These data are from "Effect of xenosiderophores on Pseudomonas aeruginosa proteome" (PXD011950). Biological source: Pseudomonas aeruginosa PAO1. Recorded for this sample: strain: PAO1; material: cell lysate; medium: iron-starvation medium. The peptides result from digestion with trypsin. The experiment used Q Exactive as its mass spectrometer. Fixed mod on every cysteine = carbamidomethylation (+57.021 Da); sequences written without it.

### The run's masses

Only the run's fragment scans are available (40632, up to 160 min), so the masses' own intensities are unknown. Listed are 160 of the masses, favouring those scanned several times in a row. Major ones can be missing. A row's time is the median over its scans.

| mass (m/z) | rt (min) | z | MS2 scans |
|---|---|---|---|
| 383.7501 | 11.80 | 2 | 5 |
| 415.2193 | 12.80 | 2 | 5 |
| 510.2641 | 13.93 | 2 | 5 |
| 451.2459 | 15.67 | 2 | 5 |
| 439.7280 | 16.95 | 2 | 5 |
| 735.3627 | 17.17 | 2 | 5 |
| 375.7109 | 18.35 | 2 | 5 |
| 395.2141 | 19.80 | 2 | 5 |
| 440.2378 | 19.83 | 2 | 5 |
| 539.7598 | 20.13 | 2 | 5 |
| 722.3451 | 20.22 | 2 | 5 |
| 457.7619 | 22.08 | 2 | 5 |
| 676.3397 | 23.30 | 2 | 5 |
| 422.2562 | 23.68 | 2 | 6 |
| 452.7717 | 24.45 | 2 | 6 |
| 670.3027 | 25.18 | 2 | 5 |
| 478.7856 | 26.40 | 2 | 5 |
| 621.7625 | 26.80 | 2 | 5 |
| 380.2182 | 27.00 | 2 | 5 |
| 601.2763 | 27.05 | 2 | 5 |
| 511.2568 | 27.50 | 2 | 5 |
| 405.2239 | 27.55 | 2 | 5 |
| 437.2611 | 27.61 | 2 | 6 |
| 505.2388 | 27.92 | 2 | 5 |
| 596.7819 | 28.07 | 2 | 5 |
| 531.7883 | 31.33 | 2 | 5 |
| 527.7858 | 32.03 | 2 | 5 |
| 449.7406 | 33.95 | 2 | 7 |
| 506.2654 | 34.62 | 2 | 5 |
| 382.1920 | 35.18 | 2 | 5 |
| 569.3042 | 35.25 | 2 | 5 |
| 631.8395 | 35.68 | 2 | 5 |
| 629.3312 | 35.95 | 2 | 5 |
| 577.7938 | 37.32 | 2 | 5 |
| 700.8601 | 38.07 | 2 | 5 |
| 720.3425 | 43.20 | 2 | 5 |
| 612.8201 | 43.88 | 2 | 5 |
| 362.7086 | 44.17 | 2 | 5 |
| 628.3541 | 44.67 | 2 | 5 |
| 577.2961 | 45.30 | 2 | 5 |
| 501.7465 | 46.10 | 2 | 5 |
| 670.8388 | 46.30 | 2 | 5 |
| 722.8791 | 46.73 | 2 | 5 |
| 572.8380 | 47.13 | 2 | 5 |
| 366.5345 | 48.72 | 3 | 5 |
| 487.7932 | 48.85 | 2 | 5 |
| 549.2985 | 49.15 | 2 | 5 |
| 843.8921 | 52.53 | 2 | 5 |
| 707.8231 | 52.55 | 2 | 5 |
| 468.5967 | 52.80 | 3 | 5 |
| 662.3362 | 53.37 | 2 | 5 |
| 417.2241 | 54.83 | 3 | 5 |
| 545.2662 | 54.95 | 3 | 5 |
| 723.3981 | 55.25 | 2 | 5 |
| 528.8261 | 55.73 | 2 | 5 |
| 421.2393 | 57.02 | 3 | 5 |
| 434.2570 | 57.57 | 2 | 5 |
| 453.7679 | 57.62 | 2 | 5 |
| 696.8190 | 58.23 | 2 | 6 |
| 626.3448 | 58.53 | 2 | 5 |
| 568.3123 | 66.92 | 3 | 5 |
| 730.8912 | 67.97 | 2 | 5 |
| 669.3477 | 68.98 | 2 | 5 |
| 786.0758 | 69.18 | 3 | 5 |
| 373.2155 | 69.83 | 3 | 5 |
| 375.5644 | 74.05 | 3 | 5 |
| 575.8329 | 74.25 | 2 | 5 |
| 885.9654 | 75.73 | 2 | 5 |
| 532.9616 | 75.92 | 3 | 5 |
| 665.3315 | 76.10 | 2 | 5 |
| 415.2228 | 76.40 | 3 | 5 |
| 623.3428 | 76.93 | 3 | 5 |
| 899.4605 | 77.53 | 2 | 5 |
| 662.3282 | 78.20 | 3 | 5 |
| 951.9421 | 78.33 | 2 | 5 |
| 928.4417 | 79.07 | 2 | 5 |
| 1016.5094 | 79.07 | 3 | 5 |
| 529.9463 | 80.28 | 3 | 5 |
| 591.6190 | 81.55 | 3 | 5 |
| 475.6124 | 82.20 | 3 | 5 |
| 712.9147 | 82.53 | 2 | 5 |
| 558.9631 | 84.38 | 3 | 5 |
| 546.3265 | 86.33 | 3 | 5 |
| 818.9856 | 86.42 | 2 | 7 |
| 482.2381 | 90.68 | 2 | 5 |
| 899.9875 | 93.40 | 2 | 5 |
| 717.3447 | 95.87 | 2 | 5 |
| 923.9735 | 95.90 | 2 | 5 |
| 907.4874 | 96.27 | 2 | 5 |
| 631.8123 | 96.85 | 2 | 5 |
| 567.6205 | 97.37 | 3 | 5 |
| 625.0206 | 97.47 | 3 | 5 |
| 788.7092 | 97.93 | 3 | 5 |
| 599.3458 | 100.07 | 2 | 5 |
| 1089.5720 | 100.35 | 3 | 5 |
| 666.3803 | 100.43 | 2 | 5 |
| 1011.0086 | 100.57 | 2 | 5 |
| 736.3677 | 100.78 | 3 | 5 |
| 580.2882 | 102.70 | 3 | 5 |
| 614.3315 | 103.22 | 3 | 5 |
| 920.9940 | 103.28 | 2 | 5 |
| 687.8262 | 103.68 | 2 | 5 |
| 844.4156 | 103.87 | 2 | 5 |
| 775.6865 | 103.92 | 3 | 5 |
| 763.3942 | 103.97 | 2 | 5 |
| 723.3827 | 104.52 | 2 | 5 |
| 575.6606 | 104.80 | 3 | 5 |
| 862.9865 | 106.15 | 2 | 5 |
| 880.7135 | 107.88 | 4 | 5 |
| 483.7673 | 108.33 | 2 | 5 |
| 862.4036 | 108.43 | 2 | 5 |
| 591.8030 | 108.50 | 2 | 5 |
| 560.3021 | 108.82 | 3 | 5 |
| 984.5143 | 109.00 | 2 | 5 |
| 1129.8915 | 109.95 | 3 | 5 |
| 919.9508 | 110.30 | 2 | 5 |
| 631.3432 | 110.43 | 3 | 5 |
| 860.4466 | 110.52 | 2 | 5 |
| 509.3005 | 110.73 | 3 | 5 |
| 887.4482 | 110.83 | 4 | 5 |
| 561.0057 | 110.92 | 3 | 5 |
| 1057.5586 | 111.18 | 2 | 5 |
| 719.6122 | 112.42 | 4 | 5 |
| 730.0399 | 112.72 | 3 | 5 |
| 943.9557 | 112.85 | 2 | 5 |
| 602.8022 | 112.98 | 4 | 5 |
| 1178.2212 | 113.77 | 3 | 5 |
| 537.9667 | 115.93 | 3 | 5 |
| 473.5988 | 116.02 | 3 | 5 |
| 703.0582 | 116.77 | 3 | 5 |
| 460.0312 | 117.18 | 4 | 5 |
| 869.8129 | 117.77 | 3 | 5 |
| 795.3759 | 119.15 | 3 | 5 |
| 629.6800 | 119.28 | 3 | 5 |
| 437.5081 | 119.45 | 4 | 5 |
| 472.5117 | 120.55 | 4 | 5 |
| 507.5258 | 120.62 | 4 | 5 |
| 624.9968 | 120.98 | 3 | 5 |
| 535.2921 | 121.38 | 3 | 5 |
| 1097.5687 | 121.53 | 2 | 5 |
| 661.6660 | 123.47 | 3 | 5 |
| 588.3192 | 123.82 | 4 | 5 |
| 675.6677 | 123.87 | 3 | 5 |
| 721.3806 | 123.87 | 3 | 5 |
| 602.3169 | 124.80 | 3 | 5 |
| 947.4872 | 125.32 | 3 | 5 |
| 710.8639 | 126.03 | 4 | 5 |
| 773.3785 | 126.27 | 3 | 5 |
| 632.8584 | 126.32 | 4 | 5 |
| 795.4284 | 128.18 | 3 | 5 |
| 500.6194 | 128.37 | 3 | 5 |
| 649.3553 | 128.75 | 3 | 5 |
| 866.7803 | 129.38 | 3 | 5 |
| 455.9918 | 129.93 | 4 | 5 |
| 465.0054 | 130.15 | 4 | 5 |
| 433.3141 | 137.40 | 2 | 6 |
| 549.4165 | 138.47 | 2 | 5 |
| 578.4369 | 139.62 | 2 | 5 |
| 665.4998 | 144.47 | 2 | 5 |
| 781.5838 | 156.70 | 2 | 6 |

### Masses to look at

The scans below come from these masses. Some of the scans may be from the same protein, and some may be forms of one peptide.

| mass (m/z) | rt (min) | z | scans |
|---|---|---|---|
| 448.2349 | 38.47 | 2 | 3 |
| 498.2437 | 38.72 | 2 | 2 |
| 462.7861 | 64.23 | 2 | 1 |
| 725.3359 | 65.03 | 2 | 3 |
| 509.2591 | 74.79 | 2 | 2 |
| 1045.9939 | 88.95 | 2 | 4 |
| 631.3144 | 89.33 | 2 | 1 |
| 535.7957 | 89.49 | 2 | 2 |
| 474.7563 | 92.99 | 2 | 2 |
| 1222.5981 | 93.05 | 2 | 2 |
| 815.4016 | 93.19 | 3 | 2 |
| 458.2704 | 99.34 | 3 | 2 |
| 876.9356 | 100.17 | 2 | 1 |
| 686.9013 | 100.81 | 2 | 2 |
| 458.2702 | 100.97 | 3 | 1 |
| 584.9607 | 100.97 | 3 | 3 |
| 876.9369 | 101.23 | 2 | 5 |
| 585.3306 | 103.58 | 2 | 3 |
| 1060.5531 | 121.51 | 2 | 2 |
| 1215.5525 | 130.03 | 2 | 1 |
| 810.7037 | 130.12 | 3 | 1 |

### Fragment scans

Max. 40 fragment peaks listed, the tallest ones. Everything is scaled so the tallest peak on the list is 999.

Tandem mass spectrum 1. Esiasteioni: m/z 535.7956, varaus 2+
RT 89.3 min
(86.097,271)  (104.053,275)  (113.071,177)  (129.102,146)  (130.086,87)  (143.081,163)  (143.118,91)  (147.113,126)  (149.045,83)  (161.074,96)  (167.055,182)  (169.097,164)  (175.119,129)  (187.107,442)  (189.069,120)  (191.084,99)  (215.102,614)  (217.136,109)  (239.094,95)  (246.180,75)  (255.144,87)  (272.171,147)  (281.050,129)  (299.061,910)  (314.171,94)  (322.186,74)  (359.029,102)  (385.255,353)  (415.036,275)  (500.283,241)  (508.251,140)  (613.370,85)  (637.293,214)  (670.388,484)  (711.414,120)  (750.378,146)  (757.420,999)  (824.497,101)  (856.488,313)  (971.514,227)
Fragment matches: Imm-L/I (86.097), y1 (175.119), a2 (187.107), b2 (215.102), y2-NH3 (255.144), y2 (272.171), b3 (314.171), y3 (385.255), y4 (500.283), y5 (613.370), y6 (670.388), y7 (757.420), y8 (856.488), y9 (971.514)
Peptide matches: {"VDVSGLDLPR": "50%", "VDVSGLDIPR": "50%"}
These differ only by I and L, which have the same mass.
Source protein: Probable non-ribosomal peptide synthetase (PA2402, Q9I179)

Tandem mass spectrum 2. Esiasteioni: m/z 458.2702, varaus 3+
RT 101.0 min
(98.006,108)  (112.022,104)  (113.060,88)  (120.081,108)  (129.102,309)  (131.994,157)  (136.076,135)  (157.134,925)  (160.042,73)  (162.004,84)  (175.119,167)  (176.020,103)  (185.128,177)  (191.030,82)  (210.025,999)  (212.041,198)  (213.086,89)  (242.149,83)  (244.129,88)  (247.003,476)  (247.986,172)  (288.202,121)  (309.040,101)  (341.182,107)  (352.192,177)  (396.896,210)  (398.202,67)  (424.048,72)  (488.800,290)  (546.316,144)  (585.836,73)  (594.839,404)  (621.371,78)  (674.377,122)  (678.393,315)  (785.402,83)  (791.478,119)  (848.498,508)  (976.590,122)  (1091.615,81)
Fragment matches: Imm-Y (136.076), a2 (157.134), y1 (175.119), b2 (185.128), int. PD (213.086), int. DK (244.129), y2 (288.202), int. PDK (341.182), y11+++ (396.896), int. PDKG (398.202), y9++ (488.800), y10++ (546.316), y11-H2O++ (585.836), y11++ (594.839), y5 (621.371), y6 (678.393), y7 (791.478), y8 (848.498), y9 (976.590), y10 (1091.615)
Peptide matches: {"AIPDKGLGYGLLR": "99%"}
Source protein: Probable non-ribosomal peptide synthetase (PA2402, Q9I179)

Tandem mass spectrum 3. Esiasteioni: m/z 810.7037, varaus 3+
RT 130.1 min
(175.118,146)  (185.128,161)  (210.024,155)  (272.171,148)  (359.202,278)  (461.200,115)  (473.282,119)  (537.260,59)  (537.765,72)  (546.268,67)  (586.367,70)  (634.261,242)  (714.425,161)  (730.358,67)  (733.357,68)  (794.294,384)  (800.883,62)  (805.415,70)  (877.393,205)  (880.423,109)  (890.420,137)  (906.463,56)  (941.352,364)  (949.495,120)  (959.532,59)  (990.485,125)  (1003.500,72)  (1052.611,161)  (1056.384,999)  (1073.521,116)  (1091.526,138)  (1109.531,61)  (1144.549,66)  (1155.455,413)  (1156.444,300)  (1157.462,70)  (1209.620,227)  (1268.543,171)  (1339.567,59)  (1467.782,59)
Fragment matches: y1 (175.118), b2 (185.128), y2 (272.171), y3 (359.202), y5 (634.261), y6 (794.294), b8 (877.393), y7 (941.352), b9 (990.485), y8 (1056.384), b10-H2O (1073.521), b10 (1091.526), b11-H2O (1144.549), y9 (1155.455), y10 (1268.543), y11 (1339.567)
Peptide matches: {"LADDYVAELTALVDFCCDSPR": "99%"}
Source protein: Probable non-ribosomal peptide synthetase (PA2402, Q9I179)

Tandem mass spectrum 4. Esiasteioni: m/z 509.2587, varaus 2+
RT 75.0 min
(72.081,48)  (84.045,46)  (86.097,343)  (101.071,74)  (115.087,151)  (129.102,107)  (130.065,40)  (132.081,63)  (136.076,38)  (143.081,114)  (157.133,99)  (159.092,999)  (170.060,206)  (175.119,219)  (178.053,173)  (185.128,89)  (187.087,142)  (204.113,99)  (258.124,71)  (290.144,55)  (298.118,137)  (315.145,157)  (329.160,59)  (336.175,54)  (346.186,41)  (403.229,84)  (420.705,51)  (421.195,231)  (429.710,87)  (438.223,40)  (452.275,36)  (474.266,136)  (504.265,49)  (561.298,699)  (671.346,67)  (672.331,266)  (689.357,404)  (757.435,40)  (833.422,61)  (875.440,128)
Fragment matches: Imm-Q-NH3 (84.045), Imm-L/I (86.097), Imm-Q (101.071), a2 (115.087), b2 (143.081), int. AL-CO (157.133), Imm-W (159.092), y1 (175.119), int. AL (185.128), int. AW (258.124), y2 (290.144), int. WQ (315.145), b3 (329.160), y6-H2O++ (336.175), y3 (403.229), y7-NH3++ (429.710), y7++ (438.223), y4 (474.266), y5 (561.298), y6-H2O (671.346), y6-NH3 (672.331), y6 (689.357), y7 (875.440)
Peptide matches: {"AAWQSALDR": "99%"}
Source protein: Probable non-ribosomal peptide synthetase (PA2402, Q9I179)

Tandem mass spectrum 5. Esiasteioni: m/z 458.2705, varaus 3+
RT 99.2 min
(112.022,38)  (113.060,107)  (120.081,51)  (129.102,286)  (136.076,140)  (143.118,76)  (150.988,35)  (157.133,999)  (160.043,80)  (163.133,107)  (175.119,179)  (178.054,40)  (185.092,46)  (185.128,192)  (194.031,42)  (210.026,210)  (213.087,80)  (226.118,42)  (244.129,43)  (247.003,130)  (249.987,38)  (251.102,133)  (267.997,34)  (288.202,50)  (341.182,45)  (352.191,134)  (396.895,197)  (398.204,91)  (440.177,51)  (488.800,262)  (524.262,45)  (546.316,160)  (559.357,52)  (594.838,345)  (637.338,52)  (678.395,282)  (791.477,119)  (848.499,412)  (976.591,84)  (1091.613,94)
Same precursor as scan 2, but 2 min earlier. Shared peaks include scan 2's y7, y8, y9, y9++, y10, y10++, y11++ and y11+++.
Fragment matches: Imm-Y (136.076), a2 (157.133), y1 (175.119), int. PD-CO (185.092), b2 (185.128), int. PD (213.087), int. DK (244.129), y2 (288.202), int. PDK (341.182), y11+++ (396.895), int. PDKG (398.204), y9++ (488.800), y10++ (546.316), y11++ (594.838), y6 (678.395), y7 (791.477), y8 (848.499), y9 (976.591), y10 (1091.613)
Peptide matches: {"AIPDKGLGYGLLR": "99%"}
Source protein: Probable non-ribosomal peptide synthetase (PA2402, Q9I179)

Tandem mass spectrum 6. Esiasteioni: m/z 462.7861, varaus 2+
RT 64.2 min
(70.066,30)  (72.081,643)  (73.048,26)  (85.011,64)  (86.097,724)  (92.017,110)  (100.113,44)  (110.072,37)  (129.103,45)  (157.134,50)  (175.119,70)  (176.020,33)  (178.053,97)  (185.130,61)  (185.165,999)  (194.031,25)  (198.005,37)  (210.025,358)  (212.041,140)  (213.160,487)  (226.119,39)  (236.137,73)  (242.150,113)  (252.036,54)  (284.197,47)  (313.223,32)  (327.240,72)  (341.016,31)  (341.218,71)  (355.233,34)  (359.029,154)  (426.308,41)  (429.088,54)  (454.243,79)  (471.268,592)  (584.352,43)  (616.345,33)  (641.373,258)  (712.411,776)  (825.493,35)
Fragment matches: Imm-P (70.066), Imm-V (72.081), Imm-L/I (86.097), int. LA-CO (157.134), y1 (175.119), int. LA (185.130), a2 (185.165), b2 (213.160), int. PQ (226.119), y4++ (236.137), int. LAG (242.150), b3 (284.197), a4 (313.223), b4 (341.218), int. LAGL (355.233), y4-NH3 (454.243), y4 (471.268), y5 (584.352), y6 (641.373), y7 (712.411), y8 (825.493)
Peptide matches: {"VLAGLPQAR": "99%"}
Source protein: Probable non-ribosomal peptide synthetase (PA2402, Q9I179)

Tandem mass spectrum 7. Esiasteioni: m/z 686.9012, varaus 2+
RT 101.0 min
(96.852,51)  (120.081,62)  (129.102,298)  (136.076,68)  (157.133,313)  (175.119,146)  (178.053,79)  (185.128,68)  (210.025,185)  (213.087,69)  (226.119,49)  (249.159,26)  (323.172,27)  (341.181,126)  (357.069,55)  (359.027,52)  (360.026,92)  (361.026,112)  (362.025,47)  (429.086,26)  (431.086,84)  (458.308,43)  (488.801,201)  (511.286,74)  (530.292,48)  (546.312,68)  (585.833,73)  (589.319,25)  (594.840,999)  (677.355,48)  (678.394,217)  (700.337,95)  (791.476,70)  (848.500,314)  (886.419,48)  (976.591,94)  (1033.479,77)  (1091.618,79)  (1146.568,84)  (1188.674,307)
Same neutral mass as scan 2, at another charge and at about the same time. The peaks in common include that scan's y6, y7, y8, y9, y9++, y10, y10++ and y11++.
Fragment matches: Imm-Y (136.076), a2 (157.133), y1 (175.119), b2 (185.128), int. PD (213.087), int. PDK (341.181), y4 (458.308), y9++ (488.801), int. PDKGL (511.286), y10++ (546.312), y11-H2O++ (585.833), y11++ (594.840), y6 (678.394), y7 (791.476), y8 (848.500), y9 (976.591), y10 (1091.618), y11 (1188.674)
Peptide matches: {"AIPDKGLGYGLLR": "99%"}
Source protein: Probable non-ribosomal peptide synthetase (PA2402, Q9I179)

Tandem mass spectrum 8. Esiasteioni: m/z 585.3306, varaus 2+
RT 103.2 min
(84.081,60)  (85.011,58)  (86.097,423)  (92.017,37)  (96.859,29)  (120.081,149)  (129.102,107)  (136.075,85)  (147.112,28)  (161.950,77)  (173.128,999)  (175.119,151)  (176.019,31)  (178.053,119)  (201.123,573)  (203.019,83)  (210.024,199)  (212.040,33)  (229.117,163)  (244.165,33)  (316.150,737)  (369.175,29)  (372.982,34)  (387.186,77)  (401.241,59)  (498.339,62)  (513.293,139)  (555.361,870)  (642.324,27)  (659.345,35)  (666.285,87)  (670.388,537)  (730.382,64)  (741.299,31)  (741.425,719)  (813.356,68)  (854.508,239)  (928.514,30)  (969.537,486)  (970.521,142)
Fragment matches: Imm-L/I (86.097), a2 (173.128), y1 (175.119), b2 (201.123), int. LD (229.117), b3 (316.150), y4 (498.339), y5 (555.361), y6 (670.388), y7 (741.425), y8 (854.508), y9 (969.537)
Peptide matches: {"SLDLADGPLLR": "99%"}
Source protein: Probable non-ribosomal peptide synthetase (PA2402, Q9I179)

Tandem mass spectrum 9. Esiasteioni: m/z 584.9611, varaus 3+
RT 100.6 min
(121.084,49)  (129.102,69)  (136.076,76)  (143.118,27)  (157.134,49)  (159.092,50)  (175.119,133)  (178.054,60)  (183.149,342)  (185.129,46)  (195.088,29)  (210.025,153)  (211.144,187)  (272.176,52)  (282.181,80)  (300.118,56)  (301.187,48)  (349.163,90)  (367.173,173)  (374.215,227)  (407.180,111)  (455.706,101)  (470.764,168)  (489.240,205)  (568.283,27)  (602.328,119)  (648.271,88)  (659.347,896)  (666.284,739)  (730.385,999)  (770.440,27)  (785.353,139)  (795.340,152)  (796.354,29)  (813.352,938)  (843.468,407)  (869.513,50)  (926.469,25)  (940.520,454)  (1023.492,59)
Fragment matches: int. LA-CO (157.134), y1 (175.119), int. PL-CO (183.149), int. LA (185.129), b2 (195.088), int. PL (211.144), int. PLA (282.181), int. PSD (300.118), b4-H2O (349.163), b4 (367.173), y3 (374.215), b8++ (407.180), b9++ (455.706), y9++ (470.764), y4 (489.240), y5 (602.328), b7-H2O (648.271), y6 (659.347), b7 (666.284), y7 (730.385), a8 (785.353), b8-H2O (795.340), b8 (813.352), y8 (843.468), y9 (940.520), b10 (1023.492)
Peptide matches: {"HGATPSDFPLAGLDQAR": "99%"}
Source protein: Probable non-ribosomal peptide synthetase (PA2402, Q9I179)

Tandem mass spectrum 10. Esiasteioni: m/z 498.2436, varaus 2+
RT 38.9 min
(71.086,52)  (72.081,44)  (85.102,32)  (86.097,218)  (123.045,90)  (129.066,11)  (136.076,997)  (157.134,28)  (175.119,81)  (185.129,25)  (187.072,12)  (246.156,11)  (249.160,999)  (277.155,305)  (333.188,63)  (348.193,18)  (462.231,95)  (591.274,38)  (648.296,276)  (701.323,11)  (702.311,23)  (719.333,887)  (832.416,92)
Fragment matches: Imm-L/I (86.097), int. AG (129.066), Imm-Y (136.076), int. LA-CO (157.134), y1 (175.119), int. LA (185.129), int. GE (187.072), y2 (246.156), a2 (249.160), b2 (277.155), y3 (333.188), b3 (348.193), y4 (462.231), y5 (591.274), y6 (648.296), y7-H2O (701.323), y7-NH3 (702.311), y7 (719.333), y8 (832.416)
Peptide matches: {"YLAGEESAR": "99%"}
Source protein: Probable non-ribosomal peptide synthetase (PA2402, Q9I179)

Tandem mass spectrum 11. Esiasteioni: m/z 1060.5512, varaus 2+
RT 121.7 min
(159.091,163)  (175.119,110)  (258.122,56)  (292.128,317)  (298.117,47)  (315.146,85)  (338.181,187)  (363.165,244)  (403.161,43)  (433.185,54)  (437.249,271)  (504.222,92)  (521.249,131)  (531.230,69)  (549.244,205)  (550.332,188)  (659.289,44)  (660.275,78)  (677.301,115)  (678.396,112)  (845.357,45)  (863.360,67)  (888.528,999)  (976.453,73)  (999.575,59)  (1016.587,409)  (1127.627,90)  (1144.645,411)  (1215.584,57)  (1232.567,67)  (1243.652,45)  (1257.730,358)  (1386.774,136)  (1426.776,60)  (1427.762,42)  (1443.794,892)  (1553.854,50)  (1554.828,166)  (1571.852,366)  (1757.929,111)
Fragment matches: Imm-W (159.091), y1 (175.119), int. AW (258.122), b3 (292.128), int. WQ (315.146), y2 (338.181), b4 (363.165), y3 (437.249), a5 (521.249), b5-H2O (531.230), b5 (549.244), y4 (550.332), b6-H2O (659.289), b6-NH3 (660.275), b6 (677.301), y5 (678.396), b8-H2O (845.357), b8 (863.360), y7 (888.528), b9 (976.453), y8 (1016.587), y9-NH3 (1127.627), y9 (1144.645), b11 (1232.567), y10 (1257.730), y11 (1386.774), y12-NH3 (1426.776), y12 (1443.794), y13-NH3 (1554.828), y13 (1571.852), y14 (1757.929)
Peptide matches: {"SGFAWQGELQQPLQIVYR": "99%"}
Source protein: Probable non-ribosomal peptide synthetase (PA2402, Q9I179)

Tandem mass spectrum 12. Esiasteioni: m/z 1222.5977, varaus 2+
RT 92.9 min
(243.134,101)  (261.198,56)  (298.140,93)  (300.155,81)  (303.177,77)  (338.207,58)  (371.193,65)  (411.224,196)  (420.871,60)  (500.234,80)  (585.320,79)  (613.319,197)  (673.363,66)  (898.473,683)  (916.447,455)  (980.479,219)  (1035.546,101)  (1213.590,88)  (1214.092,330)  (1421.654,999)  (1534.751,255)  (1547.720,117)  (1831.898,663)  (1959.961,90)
Fragment matches: b2 (243.134), int. PAE (298.140), int. LEG (300.155), y2 (303.177), b3-H2O (338.207), int. LEQ (371.193), int. PAEL (411.224), b6 (613.319), y6 (673.363), y8 (898.473), y16++ (916.447), y18++ (980.479), y9 (1035.546), parent-H2O++ (1213.590), parent-NH3++ (1214.092), y12 (1421.654), y13 (1534.751), y16 (1831.898), y18 (1959.961)
Peptide matches: {"ELLEGAPAELPCEHPQGALEQR": "90%"}
Source protein: Probable non-ribosomal peptide synthetase (PA2402, Q9I179)

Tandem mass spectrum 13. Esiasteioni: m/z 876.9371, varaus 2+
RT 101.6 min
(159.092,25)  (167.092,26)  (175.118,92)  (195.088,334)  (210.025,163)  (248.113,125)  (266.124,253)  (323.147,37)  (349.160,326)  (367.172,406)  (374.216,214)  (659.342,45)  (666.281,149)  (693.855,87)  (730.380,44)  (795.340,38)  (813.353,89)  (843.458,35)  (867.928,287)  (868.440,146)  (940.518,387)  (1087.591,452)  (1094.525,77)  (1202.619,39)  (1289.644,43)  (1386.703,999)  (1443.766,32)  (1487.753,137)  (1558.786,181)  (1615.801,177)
The same neutral mass as scan 9, in a different charge state. Shared peaks include that scan's b7, b8, y1, y3, y6, y7, y8 and y9.
Fragment matches: a2 (167.092), y1 (175.118), b2 (195.088), b3-H2O (248.113), b3 (266.124), b4-H2O (349.160), b4 (367.172), y3 (374.216), y6 (659.342), b7 (666.281), y13++ (693.855), y7 (730.380), b8-H2O (795.340), b8 (813.353), y8 (843.458), parent-H2O++ (867.928), y9 (940.518), y10 (1087.591), b11 (1094.525), y11 (1202.619), y12 (1289.644), y13 (1386.703), y14 (1487.753), y15 (1558.786), y16 (1615.801)
Peptide matches: {"HGATPSDFPLAGLDQAR": "99%"}
Source protein: Probable non-ribosomal peptide synthetase (PA2402, Q9I179)

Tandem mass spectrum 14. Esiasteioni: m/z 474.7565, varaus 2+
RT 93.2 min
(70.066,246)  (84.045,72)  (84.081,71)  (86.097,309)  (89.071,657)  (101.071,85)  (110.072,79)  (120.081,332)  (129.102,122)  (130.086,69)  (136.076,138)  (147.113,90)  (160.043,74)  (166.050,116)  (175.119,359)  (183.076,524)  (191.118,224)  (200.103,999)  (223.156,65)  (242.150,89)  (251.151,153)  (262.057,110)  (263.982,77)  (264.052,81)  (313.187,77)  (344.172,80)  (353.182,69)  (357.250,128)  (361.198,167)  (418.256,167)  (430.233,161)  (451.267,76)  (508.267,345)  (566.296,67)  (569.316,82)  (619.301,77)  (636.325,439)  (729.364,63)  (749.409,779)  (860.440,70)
Fragment matches: Imm-Q-NH3 (84.045), Imm-L/I (86.097), Imm-Q (101.071), Imm-F (120.081), y1 (175.119), b2-NH3 (183.076), b2 (200.103), int. QL (242.150), b3 (313.187), y2-NH3 (344.172), y2 (361.198), y3 (508.267), y4-NH3 (619.301), y4 (636.325), y5 (749.409), y6-NH3 (860.440)
Peptide matches: {"AQLQFWR": "99%"}
Source protein: Probable non-ribosomal peptide synthetase (PA2402, Q9I179)

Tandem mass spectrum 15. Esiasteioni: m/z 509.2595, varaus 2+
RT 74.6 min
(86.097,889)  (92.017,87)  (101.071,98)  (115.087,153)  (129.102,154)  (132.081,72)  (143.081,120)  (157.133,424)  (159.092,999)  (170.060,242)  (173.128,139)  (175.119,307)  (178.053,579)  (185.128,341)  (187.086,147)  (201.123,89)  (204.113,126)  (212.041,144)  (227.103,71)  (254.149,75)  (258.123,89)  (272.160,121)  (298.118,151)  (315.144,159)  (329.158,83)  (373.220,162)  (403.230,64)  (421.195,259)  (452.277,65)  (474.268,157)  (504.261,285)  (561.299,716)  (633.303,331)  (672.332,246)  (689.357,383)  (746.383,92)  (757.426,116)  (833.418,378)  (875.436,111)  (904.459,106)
The same precursor as scan 4 and at about the same time. Shared peaks include that scan's b2, b3, y1, y3, y4, y5, y6 and y7.
Fragment matches: Imm-L/I (86.097), Imm-Q (101.071), a2 (115.087), b2 (143.081), Imm-W (159.092), y1 (175.119), int. AW (258.123), int. WQ (315.144), b3 (329.158), y3 (403.230), y4 (474.268), y5 (561.299), y6-NH3 (672.332), y6 (689.357), y7 (875.436)
Peptide matches: {"AAWQSALDR": "99%"}
Source protein: Probable non-ribosomal peptide synthetase (PA2402, Q9I179)
Probably co-isolated: LASLEMPTR (2+, m/z 509.27): b2 (185.128), b3 (272.160), y3 (373.220), y4 (504.261), y5 (633.303), y6 (746.383), y7 (833.418), y8 (904.459)

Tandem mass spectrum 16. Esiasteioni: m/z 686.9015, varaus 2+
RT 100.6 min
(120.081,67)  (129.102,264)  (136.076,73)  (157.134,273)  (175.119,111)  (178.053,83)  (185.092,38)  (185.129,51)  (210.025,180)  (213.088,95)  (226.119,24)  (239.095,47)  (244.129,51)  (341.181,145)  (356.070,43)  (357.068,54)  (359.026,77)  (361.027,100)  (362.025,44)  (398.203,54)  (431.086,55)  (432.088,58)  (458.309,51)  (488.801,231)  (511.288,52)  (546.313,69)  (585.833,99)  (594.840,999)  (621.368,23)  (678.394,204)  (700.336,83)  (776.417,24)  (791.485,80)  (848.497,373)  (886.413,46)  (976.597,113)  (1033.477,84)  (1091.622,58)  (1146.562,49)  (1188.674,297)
Same neutral mass as scan 2, at another charge and at about the same time. Shared peaks include that scan's y6, y7, y8, y9, y9++, y10, y10++ and y11++.
Fragment matches: Imm-Y (136.076), a2 (157.134), y1 (175.119), int. PD-CO (185.092), b2 (185.129), int. PD (213.088), int. DK (244.129), int. PDK (341.181), int. PDKG (398.203), y4 (458.309), y9++ (488.801), int. PDKGL (511.288), y10++ (546.313), y11-H2O++ (585.833), y11++ (594.840), y5 (621.368), y6 (678.394), y7 (791.485), y8 (848.497), y9 (976.597), y10 (1091.622), y11 (1188.674)
Peptide matches: {"AIPDKGLGYGLLR": "99%"}
Source protein: Probable non-ribosomal peptide synthetase (PA2402, Q9I179)

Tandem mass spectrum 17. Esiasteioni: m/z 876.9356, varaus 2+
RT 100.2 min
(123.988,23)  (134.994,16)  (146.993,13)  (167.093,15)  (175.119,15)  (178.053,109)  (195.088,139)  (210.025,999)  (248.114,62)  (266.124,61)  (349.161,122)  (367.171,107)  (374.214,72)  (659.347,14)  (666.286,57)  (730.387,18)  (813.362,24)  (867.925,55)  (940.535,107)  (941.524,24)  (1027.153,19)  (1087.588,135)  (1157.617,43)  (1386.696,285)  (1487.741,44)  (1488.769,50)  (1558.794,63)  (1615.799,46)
Same precursor as scan 13. The peaks in common include scan 13's y6, y7, y9, y10, y13, y14, y15 and y16.
Fragment matches: a2 (167.093), y1 (175.119), b2 (195.088), b3-H2O (248.114), b3 (266.124), b4-H2O (349.161), b4 (367.171), y3 (374.214), y6 (659.347), b7 (666.286), y7 (730.387), b8 (813.362), parent-H2O++ (867.925), y9 (940.535), y10 (1087.588), y13 (1386.696), y14 (1487.741), y15 (1558.794), y16 (1615.799)
Peptide matches: {"HGATPSDFPLAGLDQAR": "99%"}
Source protein: Probable non-ribosomal peptide synthetase (PA2402, Q9I179)

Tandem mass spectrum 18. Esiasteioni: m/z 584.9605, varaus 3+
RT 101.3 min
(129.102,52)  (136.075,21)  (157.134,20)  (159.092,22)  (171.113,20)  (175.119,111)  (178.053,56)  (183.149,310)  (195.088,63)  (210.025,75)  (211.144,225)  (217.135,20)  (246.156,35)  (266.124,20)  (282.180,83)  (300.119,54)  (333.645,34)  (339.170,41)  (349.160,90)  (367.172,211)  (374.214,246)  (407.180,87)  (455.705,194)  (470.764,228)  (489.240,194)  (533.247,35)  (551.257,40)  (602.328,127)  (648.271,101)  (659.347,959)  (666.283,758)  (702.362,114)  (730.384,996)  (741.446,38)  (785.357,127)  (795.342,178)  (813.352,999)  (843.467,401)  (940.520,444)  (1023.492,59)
The same neutral mass as scan 13, at another charge and at about the same time. The peaks in common include that scan's b7, b8, y1, y3, y6, y7, y8 and y9.
Fragment matches: int. GL (171.113), y1 (175.119), int. PL-CO (183.149), b2 (195.088), int. PL (211.144), y2 (246.156), b3 (266.124), int. PLA (282.180), int. PSD (300.119), b7++ (333.645), b4-H2O (349.160), b4 (367.172), y3 (374.214), b8++ (407.180), b9++ (455.705), y9++ (470.764), y4 (489.240), b6-H2O (533.247), b6 (551.257), y5 (602.328), b7-H2O (648.271), y6 (659.347), b7 (666.283), y7 (730.384), a8 (785.357), b8-H2O (795.342), b8 (813.352), y8 (843.467), y9 (940.520), b10 (1023.492)
Peptide matches: {"HGATPSDFPLAGLDQAR": "99%"}
Source protein: Probable non-ribosomal peptide synthetase (PA2402, Q9I179)

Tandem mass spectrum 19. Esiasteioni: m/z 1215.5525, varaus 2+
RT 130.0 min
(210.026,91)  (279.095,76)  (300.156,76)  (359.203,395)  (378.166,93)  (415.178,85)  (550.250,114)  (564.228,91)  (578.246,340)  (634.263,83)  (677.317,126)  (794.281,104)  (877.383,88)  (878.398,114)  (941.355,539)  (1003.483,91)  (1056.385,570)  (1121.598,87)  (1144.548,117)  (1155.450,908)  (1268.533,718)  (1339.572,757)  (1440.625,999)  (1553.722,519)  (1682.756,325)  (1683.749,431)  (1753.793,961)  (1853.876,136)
Same neutral mass as scan 3, in a different charge state and at about the same time. Shared peaks include scan 3's y3, y5, y6, y7, y8, y9, y10 and y11.
Fragment matches: int. DY (279.095), b3 (300.156), y3 (359.203), int. DYV (378.166), b4 (415.178), a5 (550.250), b5 (578.246), y5 (634.263), b6 (677.317), y6 (794.281), b8 (877.383), y7 (941.355), y8 (1056.385), b11-H2O (1144.548), y9 (1155.450), y10 (1268.533), y11 (1339.572), y12 (1440.625), y13 (1553.722), y14 (1682.756), y14 isotope (1683.749), y15 (1753.793)
Peptide matches: {"LADDYVAELTALVDFCCDSPR": "99%"}
Source protein: Probable non-ribosomal peptide synthetase (PA2402, Q9I179)

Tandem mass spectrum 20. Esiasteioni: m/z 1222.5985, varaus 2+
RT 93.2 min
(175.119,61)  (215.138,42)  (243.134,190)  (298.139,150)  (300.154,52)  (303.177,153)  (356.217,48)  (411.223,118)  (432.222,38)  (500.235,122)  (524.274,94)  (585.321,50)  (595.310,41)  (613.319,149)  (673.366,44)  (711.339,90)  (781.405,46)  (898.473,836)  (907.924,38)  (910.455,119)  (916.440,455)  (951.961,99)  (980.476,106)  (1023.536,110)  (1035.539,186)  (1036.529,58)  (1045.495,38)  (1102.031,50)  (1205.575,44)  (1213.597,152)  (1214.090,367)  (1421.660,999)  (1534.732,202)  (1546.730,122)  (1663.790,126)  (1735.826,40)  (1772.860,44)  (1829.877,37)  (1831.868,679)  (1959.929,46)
Same precursor as scan 12 and at about the same time. The peaks in common include that scan's y8, y9, y12, y13, y16, y16++, y18 and y18++.
Fragment matches: y1 (175.119), a2 (215.138), b2 (243.134), int. PAE (298.139), int. LEG (300.154), y2 (303.177), b3 (356.217), int. PAEL (411.223), y3 (432.222), b5-H2O (524.274), a6 (585.321), b6-H2O (595.310), b6 (613.319), y6 (673.366), y12++ (711.339), b8 (781.405), y8 (898.473), y16-NH3++ (907.924), b9 (910.455), y16++ (916.440), y17++ (951.961), y18++ (980.476), b10 (1023.536), y9 (1035.539), parent-H2O++ (1213.597), parent-NH3++ (1214.090), y12 (1421.660), y13 (1534.732), b14 (1546.730), y14 (1663.790), y16 (1831.868), y18 (1959.929)
Peptide matches: {"ELLEGAPAELPCEHPQGALEQR": "99%"}
Source protein: Probable non-ribosomal peptide synthetase (PA2402, Q9I179)

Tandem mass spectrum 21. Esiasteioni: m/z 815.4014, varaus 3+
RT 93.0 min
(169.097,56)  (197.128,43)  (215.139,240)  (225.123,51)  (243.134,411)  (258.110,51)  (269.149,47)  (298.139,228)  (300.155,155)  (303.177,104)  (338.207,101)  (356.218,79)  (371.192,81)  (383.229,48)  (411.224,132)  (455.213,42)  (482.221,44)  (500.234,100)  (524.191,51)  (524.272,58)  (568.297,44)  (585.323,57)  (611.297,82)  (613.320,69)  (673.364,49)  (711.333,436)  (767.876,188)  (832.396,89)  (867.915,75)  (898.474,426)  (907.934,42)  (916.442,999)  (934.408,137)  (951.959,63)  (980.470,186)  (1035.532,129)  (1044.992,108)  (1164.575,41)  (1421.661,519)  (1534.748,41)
The same neutral mass as scan 20, in a different charge state and at about the same time. Shared peaks include scan 20's y8, y9, y12, y12++, y13, y16++, y17++ and y18++.
Fragment matches: int. AP (169.097), a2 (215.139), b2-H2O (225.123), b2 (243.134), int. EQ (258.110), int. PAE (298.139), int. LEG (300.155), y2 (303.177), b3-H2O (338.207), b3 (356.218), int. LEQ (371.192), int. PAEL (411.224), int. PCEH (524.191), b5-H2O (524.272), a6 (585.323), b6 (613.320), y6 (673.364), y12++ (711.333), y13++ (767.876), y14++ (832.396), y15++ (867.915), y8 (898.474), y16-NH3++ (907.934), y16++ (916.442), y17++ (951.959), y18++ (980.470), y9 (1035.532), y19++ (1044.992), y10 (1164.575), y12 (1421.661), y13 (1534.748)
Peptide matches: {"ELLEGAPAELPCEHPQGALEQR": "99%"}
Source protein: Probable non-ribosomal peptide synthetase (PA2402, Q9I179)

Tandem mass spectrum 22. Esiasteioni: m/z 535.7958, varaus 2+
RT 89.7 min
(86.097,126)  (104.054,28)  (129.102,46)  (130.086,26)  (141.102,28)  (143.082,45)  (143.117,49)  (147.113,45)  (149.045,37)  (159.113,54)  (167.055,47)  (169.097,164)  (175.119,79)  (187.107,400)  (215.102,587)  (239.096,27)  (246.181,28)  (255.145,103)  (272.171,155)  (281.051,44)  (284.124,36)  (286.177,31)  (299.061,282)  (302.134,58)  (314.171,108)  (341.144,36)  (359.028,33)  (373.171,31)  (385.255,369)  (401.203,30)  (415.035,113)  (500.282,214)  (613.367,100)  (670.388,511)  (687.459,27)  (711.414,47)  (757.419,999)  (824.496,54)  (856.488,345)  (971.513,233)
Fragment matches: Imm-L/I (86.097), y1 (175.119), a2 (187.107), b2 (215.102), y2-NH3 (255.145), y2 (272.171), int. DVS-H2O (284.124), a3 (286.177), int. DVS (302.134), b3 (314.171), int. SGLD (373.171), y3 (385.255), b4 (401.203), y4 (500.282), y5 (613.367), y6 (670.388), y7 (757.419), y8 (856.488), y9 (971.513)
Peptide matches: {"VDVSGLDLPR": "50%", "VDVSGLDIPR": "50%"}
These differ only by I and L, which have the same mass.
Source protein: Probable non-ribosomal peptide synthetase (PA2402, Q9I179)

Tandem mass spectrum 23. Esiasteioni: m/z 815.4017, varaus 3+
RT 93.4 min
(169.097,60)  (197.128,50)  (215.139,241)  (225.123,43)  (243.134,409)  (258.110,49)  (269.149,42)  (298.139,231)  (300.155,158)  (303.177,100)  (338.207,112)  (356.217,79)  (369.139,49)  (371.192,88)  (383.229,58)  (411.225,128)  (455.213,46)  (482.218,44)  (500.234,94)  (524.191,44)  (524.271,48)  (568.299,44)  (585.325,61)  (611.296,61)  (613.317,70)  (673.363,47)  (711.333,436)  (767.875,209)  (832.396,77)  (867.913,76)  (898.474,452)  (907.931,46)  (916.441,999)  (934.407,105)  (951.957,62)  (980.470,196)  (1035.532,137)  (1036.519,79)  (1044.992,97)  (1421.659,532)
The same neutral mass as scan 20, at another charge and at about the same time. Recurring here: scan 20's y6, y8, y9, y12, y12++, y16++, y17++ and y18++.
Fragment matches: int. AP (169.097), a2 (215.139), b2-H2O (225.123), b2 (243.134), int. EQ (258.110), int. PAE (298.139), int. LEG (300.155), y2 (303.177), b3-H2O (338.207), b3 (356.217), int. LEQ (371.192), int. PAEL (411.225), int. PCEH (524.191), b5-H2O (524.271), a6 (585.325), b6 (613.317), y6 (673.363), y12++ (711.333), y13++ (767.875), y14++ (832.396), y15++ (867.913), y8 (898.474), y16-NH3++ (907.931), y16++ (916.441), y17++ (951.957), y18++ (980.470), y9 (1035.532), y19++ (1044.992), y12 (1421.659)
Peptide matches: {"ELLEGAPAELPCEHPQGALEQR": "99%"}
Source protein: Probable non-ribosomal peptide synthetase (PA2402, Q9I179)

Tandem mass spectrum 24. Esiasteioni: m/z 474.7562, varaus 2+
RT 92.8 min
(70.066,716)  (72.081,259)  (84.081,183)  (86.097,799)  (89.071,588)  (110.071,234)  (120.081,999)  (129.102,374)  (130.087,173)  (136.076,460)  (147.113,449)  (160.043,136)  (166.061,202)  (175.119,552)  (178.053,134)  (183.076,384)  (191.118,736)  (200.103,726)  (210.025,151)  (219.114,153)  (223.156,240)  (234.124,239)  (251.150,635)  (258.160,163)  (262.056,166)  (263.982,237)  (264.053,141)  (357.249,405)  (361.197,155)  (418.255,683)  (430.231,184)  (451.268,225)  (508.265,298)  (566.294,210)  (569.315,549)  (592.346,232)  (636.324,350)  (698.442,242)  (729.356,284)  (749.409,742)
Same precursor as scan 14 and at about the same time. The peaks in common include scan 14's b2, y1, y2, y3, y4 and y5.
Fragment matches: Imm-L/I (86.097), Imm-F (120.081), y1 (175.119), b2-NH3 (183.076), b2 (200.103), y2 (361.197), y3 (508.265), y4 (636.324), y5 (749.409)
Peptide matches: {"AQLQFWR": "99%"}
Source protein: Probable non-ribosomal peptide synthetase (PA2402, Q9I179)

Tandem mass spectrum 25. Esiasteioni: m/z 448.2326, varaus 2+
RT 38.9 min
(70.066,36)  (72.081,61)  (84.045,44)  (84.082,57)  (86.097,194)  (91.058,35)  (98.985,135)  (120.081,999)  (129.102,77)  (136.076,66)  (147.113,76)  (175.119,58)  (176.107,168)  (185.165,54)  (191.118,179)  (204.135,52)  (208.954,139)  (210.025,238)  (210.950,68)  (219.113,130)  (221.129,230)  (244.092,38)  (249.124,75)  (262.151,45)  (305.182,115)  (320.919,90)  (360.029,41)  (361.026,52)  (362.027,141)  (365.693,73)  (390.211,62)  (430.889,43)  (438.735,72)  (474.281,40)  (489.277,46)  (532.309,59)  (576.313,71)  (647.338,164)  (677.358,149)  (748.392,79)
Fragment matches: Imm-V (72.081), Imm-Q-NH3 (84.045), Imm-F (120.081), y1 (175.119), a2 (191.118), b2 (219.113), y2 (262.151), y7-H2O++ (365.693), y3 (390.211), y4 (489.277), y5 (576.313), y6 (677.358), y7 (748.392)
Peptide matches: {"FATSVQSR": "90%"}
Source protein: Probable non-ribosomal peptide synthetase (PA2402, Q9I179)

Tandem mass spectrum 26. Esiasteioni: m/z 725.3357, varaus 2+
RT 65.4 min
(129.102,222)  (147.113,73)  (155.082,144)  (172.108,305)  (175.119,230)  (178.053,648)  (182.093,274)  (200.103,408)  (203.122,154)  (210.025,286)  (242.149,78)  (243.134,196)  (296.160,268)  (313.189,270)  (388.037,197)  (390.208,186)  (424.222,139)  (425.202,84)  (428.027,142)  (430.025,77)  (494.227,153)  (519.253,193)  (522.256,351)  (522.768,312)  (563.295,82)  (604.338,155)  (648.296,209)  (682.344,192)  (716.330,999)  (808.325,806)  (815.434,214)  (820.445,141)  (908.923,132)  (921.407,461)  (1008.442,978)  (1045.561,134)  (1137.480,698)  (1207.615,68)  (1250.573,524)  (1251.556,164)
Fragment matches: a2 (172.108), y1 (175.119), b2-H2O (182.093), b2 (200.103), int. LE (243.134), b3-NH3 (296.160), b3 (313.189), y3 (390.208), b4-H2O (424.222), b4-NH3 (425.202), y4 (519.253), y5 (648.296), parent-H2O++ (716.330), y6 (808.325), y7 (921.407), y8 (1008.442), y9 (1137.480), y10 (1250.573)
Peptide matches: {"QALESLCEESQR": "99%"}
Source protein: Probable non-ribosomal peptide synthetase (PA2402, Q9I179)

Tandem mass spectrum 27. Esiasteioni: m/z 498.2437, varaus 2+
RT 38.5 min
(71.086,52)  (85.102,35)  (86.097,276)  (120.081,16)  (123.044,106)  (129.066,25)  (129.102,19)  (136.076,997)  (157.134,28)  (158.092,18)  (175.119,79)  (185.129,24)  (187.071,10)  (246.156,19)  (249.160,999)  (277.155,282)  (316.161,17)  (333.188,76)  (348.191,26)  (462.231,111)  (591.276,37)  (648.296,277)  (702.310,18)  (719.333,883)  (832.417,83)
Same precursor as scan 10 and at about the same time. Recurring here: scan 10's y1, y2, y3, y4, y5, y6, y7 and y8.
Fragment matches: Imm-L/I (86.097), int. AG (129.066), Imm-Y (136.076), int. LA-CO (157.134), y1-NH3 (158.092), y1 (175.119), int. LA (185.129), int. GE (187.071), y2 (246.156), a2 (249.160), b2 (277.155), y3-NH3 (316.161), y3 (333.188), b3 (348.191), y4 (462.231), y5 (591.276), y6 (648.296), y7-NH3 (702.310), y7 (719.333), y8 (832.417)
Peptide matches: {"YLAGEESAR": "99%"}
Source protein: Probable non-ribosomal peptide synthetase (PA2402, Q9I179)

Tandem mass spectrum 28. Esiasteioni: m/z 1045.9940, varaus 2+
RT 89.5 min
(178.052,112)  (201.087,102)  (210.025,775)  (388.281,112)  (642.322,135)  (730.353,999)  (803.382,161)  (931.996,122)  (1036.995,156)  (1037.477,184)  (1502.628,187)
Fragment matches: b2 (201.087), b6 (642.322), y13++ (803.382), parent-H2O++ (1036.995), parent-NH3++ (1037.477)
Peptide matches: {"AEAVDRQALESLCEESQR": "60%", "anything else": "40%"}
Source protein: Probable non-ribosomal peptide synthetase (PA2402, Q9I179), if the peptide is right

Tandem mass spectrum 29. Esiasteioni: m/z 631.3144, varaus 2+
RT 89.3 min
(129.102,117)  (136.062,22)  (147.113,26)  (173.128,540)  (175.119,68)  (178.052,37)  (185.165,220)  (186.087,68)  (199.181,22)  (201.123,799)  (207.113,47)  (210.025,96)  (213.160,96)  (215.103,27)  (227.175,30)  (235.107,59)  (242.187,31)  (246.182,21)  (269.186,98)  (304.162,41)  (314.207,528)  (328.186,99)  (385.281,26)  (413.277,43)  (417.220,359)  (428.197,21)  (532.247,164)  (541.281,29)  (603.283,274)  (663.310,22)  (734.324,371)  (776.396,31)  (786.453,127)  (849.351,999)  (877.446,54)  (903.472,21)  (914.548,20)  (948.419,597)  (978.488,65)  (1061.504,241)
Fragment matches: a2 (173.128), y1 (175.119), int. LV-CO (185.165), int. LL-CO (199.181), b2 (201.123), int. LV (213.160), int. VD (215.103), int. LL (227.175), b3 (314.207), int. LVD (328.186), a4 (385.281), b4 (413.277), y4 (417.220), y5 (532.247), y6 (603.283), y7 (734.324), y8 (849.351), y9 (948.419), y10 (1061.504)
Peptide matches: {"SLLVDMADGGQR": "99%"}
Source protein: Probable non-ribosomal peptide synthetase (PA2402, Q9I179)
Probably co-isolated: ANVTTLMLDER (2+, m/z 631.82): b2 (186.087), y2 (304.162), y5 (663.310), y6 (776.396), y7 (877.446), y8 (978.488)

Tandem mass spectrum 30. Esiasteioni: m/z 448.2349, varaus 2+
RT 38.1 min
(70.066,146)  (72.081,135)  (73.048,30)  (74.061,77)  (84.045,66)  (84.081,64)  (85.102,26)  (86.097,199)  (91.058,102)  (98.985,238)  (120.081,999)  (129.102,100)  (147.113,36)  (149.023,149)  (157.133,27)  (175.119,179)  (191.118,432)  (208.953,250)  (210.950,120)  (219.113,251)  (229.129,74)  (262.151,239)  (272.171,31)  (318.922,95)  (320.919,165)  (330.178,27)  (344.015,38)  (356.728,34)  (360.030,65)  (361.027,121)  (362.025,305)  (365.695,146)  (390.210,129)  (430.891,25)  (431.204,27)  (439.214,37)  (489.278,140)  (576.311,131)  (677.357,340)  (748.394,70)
The same precursor as scan 25. Recurring here: that scan's b2, y1, y2, y3, y4, y5, y6 and y7.
Fragment matches: Imm-V (72.081), Imm-T (74.061), Imm-Q-NH3 (84.045), Imm-F (120.081), y1 (175.119), a2 (191.118), b2 (219.113), y2 (262.151), y6-H2O++ (330.178), y7-H2O++ (365.695), y3 (390.210), y4 (489.278), y5 (576.311), y6 (677.357), y7 (748.394)
Peptide matches: {"FATSVQSR": "99%"}
Source protein: Probable non-ribosomal peptide synthetase (PA2402, Q9I179)

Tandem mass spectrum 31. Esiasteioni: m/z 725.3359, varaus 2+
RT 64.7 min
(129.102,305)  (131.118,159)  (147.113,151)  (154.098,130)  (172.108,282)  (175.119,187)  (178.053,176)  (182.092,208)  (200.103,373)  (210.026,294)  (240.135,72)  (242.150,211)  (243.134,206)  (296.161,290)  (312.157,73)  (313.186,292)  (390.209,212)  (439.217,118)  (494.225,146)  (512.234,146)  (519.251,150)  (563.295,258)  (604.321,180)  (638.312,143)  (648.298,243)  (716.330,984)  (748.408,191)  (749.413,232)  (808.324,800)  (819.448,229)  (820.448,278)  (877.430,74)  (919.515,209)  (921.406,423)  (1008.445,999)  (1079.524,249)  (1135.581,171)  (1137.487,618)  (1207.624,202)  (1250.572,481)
The same precursor as scan 26. The peaks in common include that scan's y3, y4, y5, y6, y7, y8, y9 and y10.
Fragment matches: a2 (172.108), y1 (175.119), b2-H2O (182.092), b2 (200.103), int. LE (243.134), b3-NH3 (296.161), b3 (313.186), y3 (390.209), b5-NH3 (512.234), y4 (519.251), y5 (648.298), parent-H2O++ (716.330), y6 (808.324), y7 (921.406), y8 (1008.445), y9 (1137.487), y10 (1250.572)
Peptide matches: {"QALESLCEESQR": "99%"}
Source protein: Probable non-ribosomal peptide synthetase (PA2402, Q9I179)

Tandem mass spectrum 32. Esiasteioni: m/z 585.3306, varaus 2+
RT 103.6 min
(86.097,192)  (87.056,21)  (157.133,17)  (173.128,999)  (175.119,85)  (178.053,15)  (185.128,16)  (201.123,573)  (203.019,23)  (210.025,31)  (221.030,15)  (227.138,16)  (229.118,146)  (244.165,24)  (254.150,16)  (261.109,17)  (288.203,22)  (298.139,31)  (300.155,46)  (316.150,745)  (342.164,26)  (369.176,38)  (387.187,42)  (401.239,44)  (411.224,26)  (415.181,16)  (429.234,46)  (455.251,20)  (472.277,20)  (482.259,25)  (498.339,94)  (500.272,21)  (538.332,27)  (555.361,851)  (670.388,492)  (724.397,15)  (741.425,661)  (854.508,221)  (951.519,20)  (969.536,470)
Same precursor as scan 8 and at about the same time. The peaks in common include scan 8's b3, y1, y4, y5, y6, y7, y8 and y9.
Fragment matches: Imm-L/I (86.097), int. LA-CO (157.133), a2 (173.128), y1 (175.119), int. LA (185.128), b2 (201.123), int. LD (229.118), y2 (288.203), b3-H2O (298.139), int. DLA (300.155), b3 (316.150), a4 (401.239), b4-H2O (411.224), int. DLAD (415.181), b4 (429.234), a5 (472.277), b5-H2O (482.259), y4 (498.339), b5 (500.272), y5-NH3 (538.332), y5 (555.361), y6 (670.388), y7-NH3 (724.397), y7 (741.425), y8 (854.508), y9-H2O (951.519), y9 (969.536)
Peptide matches: {"SLDLADGPLLR": "99%"}
Source protein: Probable non-ribosomal peptide synthetase (PA2402, Q9I179)

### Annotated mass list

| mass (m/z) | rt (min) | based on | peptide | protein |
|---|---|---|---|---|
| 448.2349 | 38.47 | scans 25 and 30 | FATSVQSR | Probable non-ribosomal peptide synthetase (Q9I179) |
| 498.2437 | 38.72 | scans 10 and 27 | YLAGEESAR | Probable non-ribosomal peptide synthetase (Q9I179) |
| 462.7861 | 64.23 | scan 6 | VLAGLPQAR | Probable non-ribosomal peptide synthetase (Q9I179) |
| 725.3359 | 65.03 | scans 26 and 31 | QALESLCEESQR | Probable non-ribosomal peptide synthetase (Q9I179) |
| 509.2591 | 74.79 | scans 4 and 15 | AAWQSALDR | Probable non-ribosomal peptide synthetase (Q9I179) |
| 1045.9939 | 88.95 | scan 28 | AEAVDRQALESLCEESQR (uncertain) | Probable non-ribosomal peptide synthetase (Q9I179), if the peptide is right |
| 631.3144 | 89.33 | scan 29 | SLLVDMADGGQR | Probable non-ribosomal peptide synthetase (Q9I179) |
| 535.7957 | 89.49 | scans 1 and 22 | VDVSGLDLPR (I or L uncertain) | Probable non-ribosomal peptide synthetase (Q9I179) |
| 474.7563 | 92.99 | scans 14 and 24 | AQLQFWR | Probable non-ribosomal peptide synthetase (Q9I179) |
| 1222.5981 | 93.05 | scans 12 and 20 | ELLEGAPAELPCEHPQGALEQR | Probable non-ribosomal peptide synthetase (Q9I179) |
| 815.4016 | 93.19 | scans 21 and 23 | ELLEGAPAELPCEHPQGALEQR | Probable non-ribosomal peptide synthetase (Q9I179) |
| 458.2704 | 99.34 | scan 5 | AIPDKGLGYGLLR | Probable non-ribosomal peptide synthetase (Q9I179) |
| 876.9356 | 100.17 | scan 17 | HGATPSDFPLAGLDQAR | Probable non-ribosomal peptide synthetase (Q9I179) |
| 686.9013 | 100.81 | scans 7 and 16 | AIPDKGLGYGLLR | Probable non-ribosomal peptide synthetase (Q9I179) |
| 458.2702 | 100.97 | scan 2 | AIPDKGLGYGLLR | Probable non-ribosomal peptide synthetase (Q9I179) |
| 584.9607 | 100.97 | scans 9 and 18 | HGATPSDFPLAGLDQAR | Probable non-ribosomal peptide synthetase (Q9I179) |
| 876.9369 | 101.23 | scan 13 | HGATPSDFPLAGLDQAR | Probable non-ribosomal peptide synthetase (Q9I179) |
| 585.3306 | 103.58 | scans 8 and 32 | SLDLADGPLLR | Probable non-ribosomal peptide synthetase (Q9I179) |
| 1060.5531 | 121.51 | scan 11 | SGFAWQGELQQPLQIVYR | Probable non-ribosomal peptide synthetase (Q9I179) |
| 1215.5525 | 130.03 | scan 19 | LADDYVAELTALVDFCCDSPR | Probable non-ribosomal peptide synthetase (Q9I179) |
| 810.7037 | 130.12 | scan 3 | LADDYVAELTALVDFCCDSPR | Probable non-ribosomal peptide synthetase (Q9I179) |

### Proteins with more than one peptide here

- Scans 1, 2, 3, 4, 5, 6, 7, 8, 9, 10, 11, 12, 13, 14, 15, 16, 17, 18, 19, 20, 21, 22, 23, 24, 25, 26, 27, 29, 30, 31 and 32: 14 peptides of Probable non-ribosomal peptide synthetase (PA2402, Q9I179). These scans cover residues 3710-3744, 3806-3842, 3936-3966, 4036-4073, 4116-4125, 4128-4136 and 4142-4159 of its 5149 residues. Scan 28 may belong here too.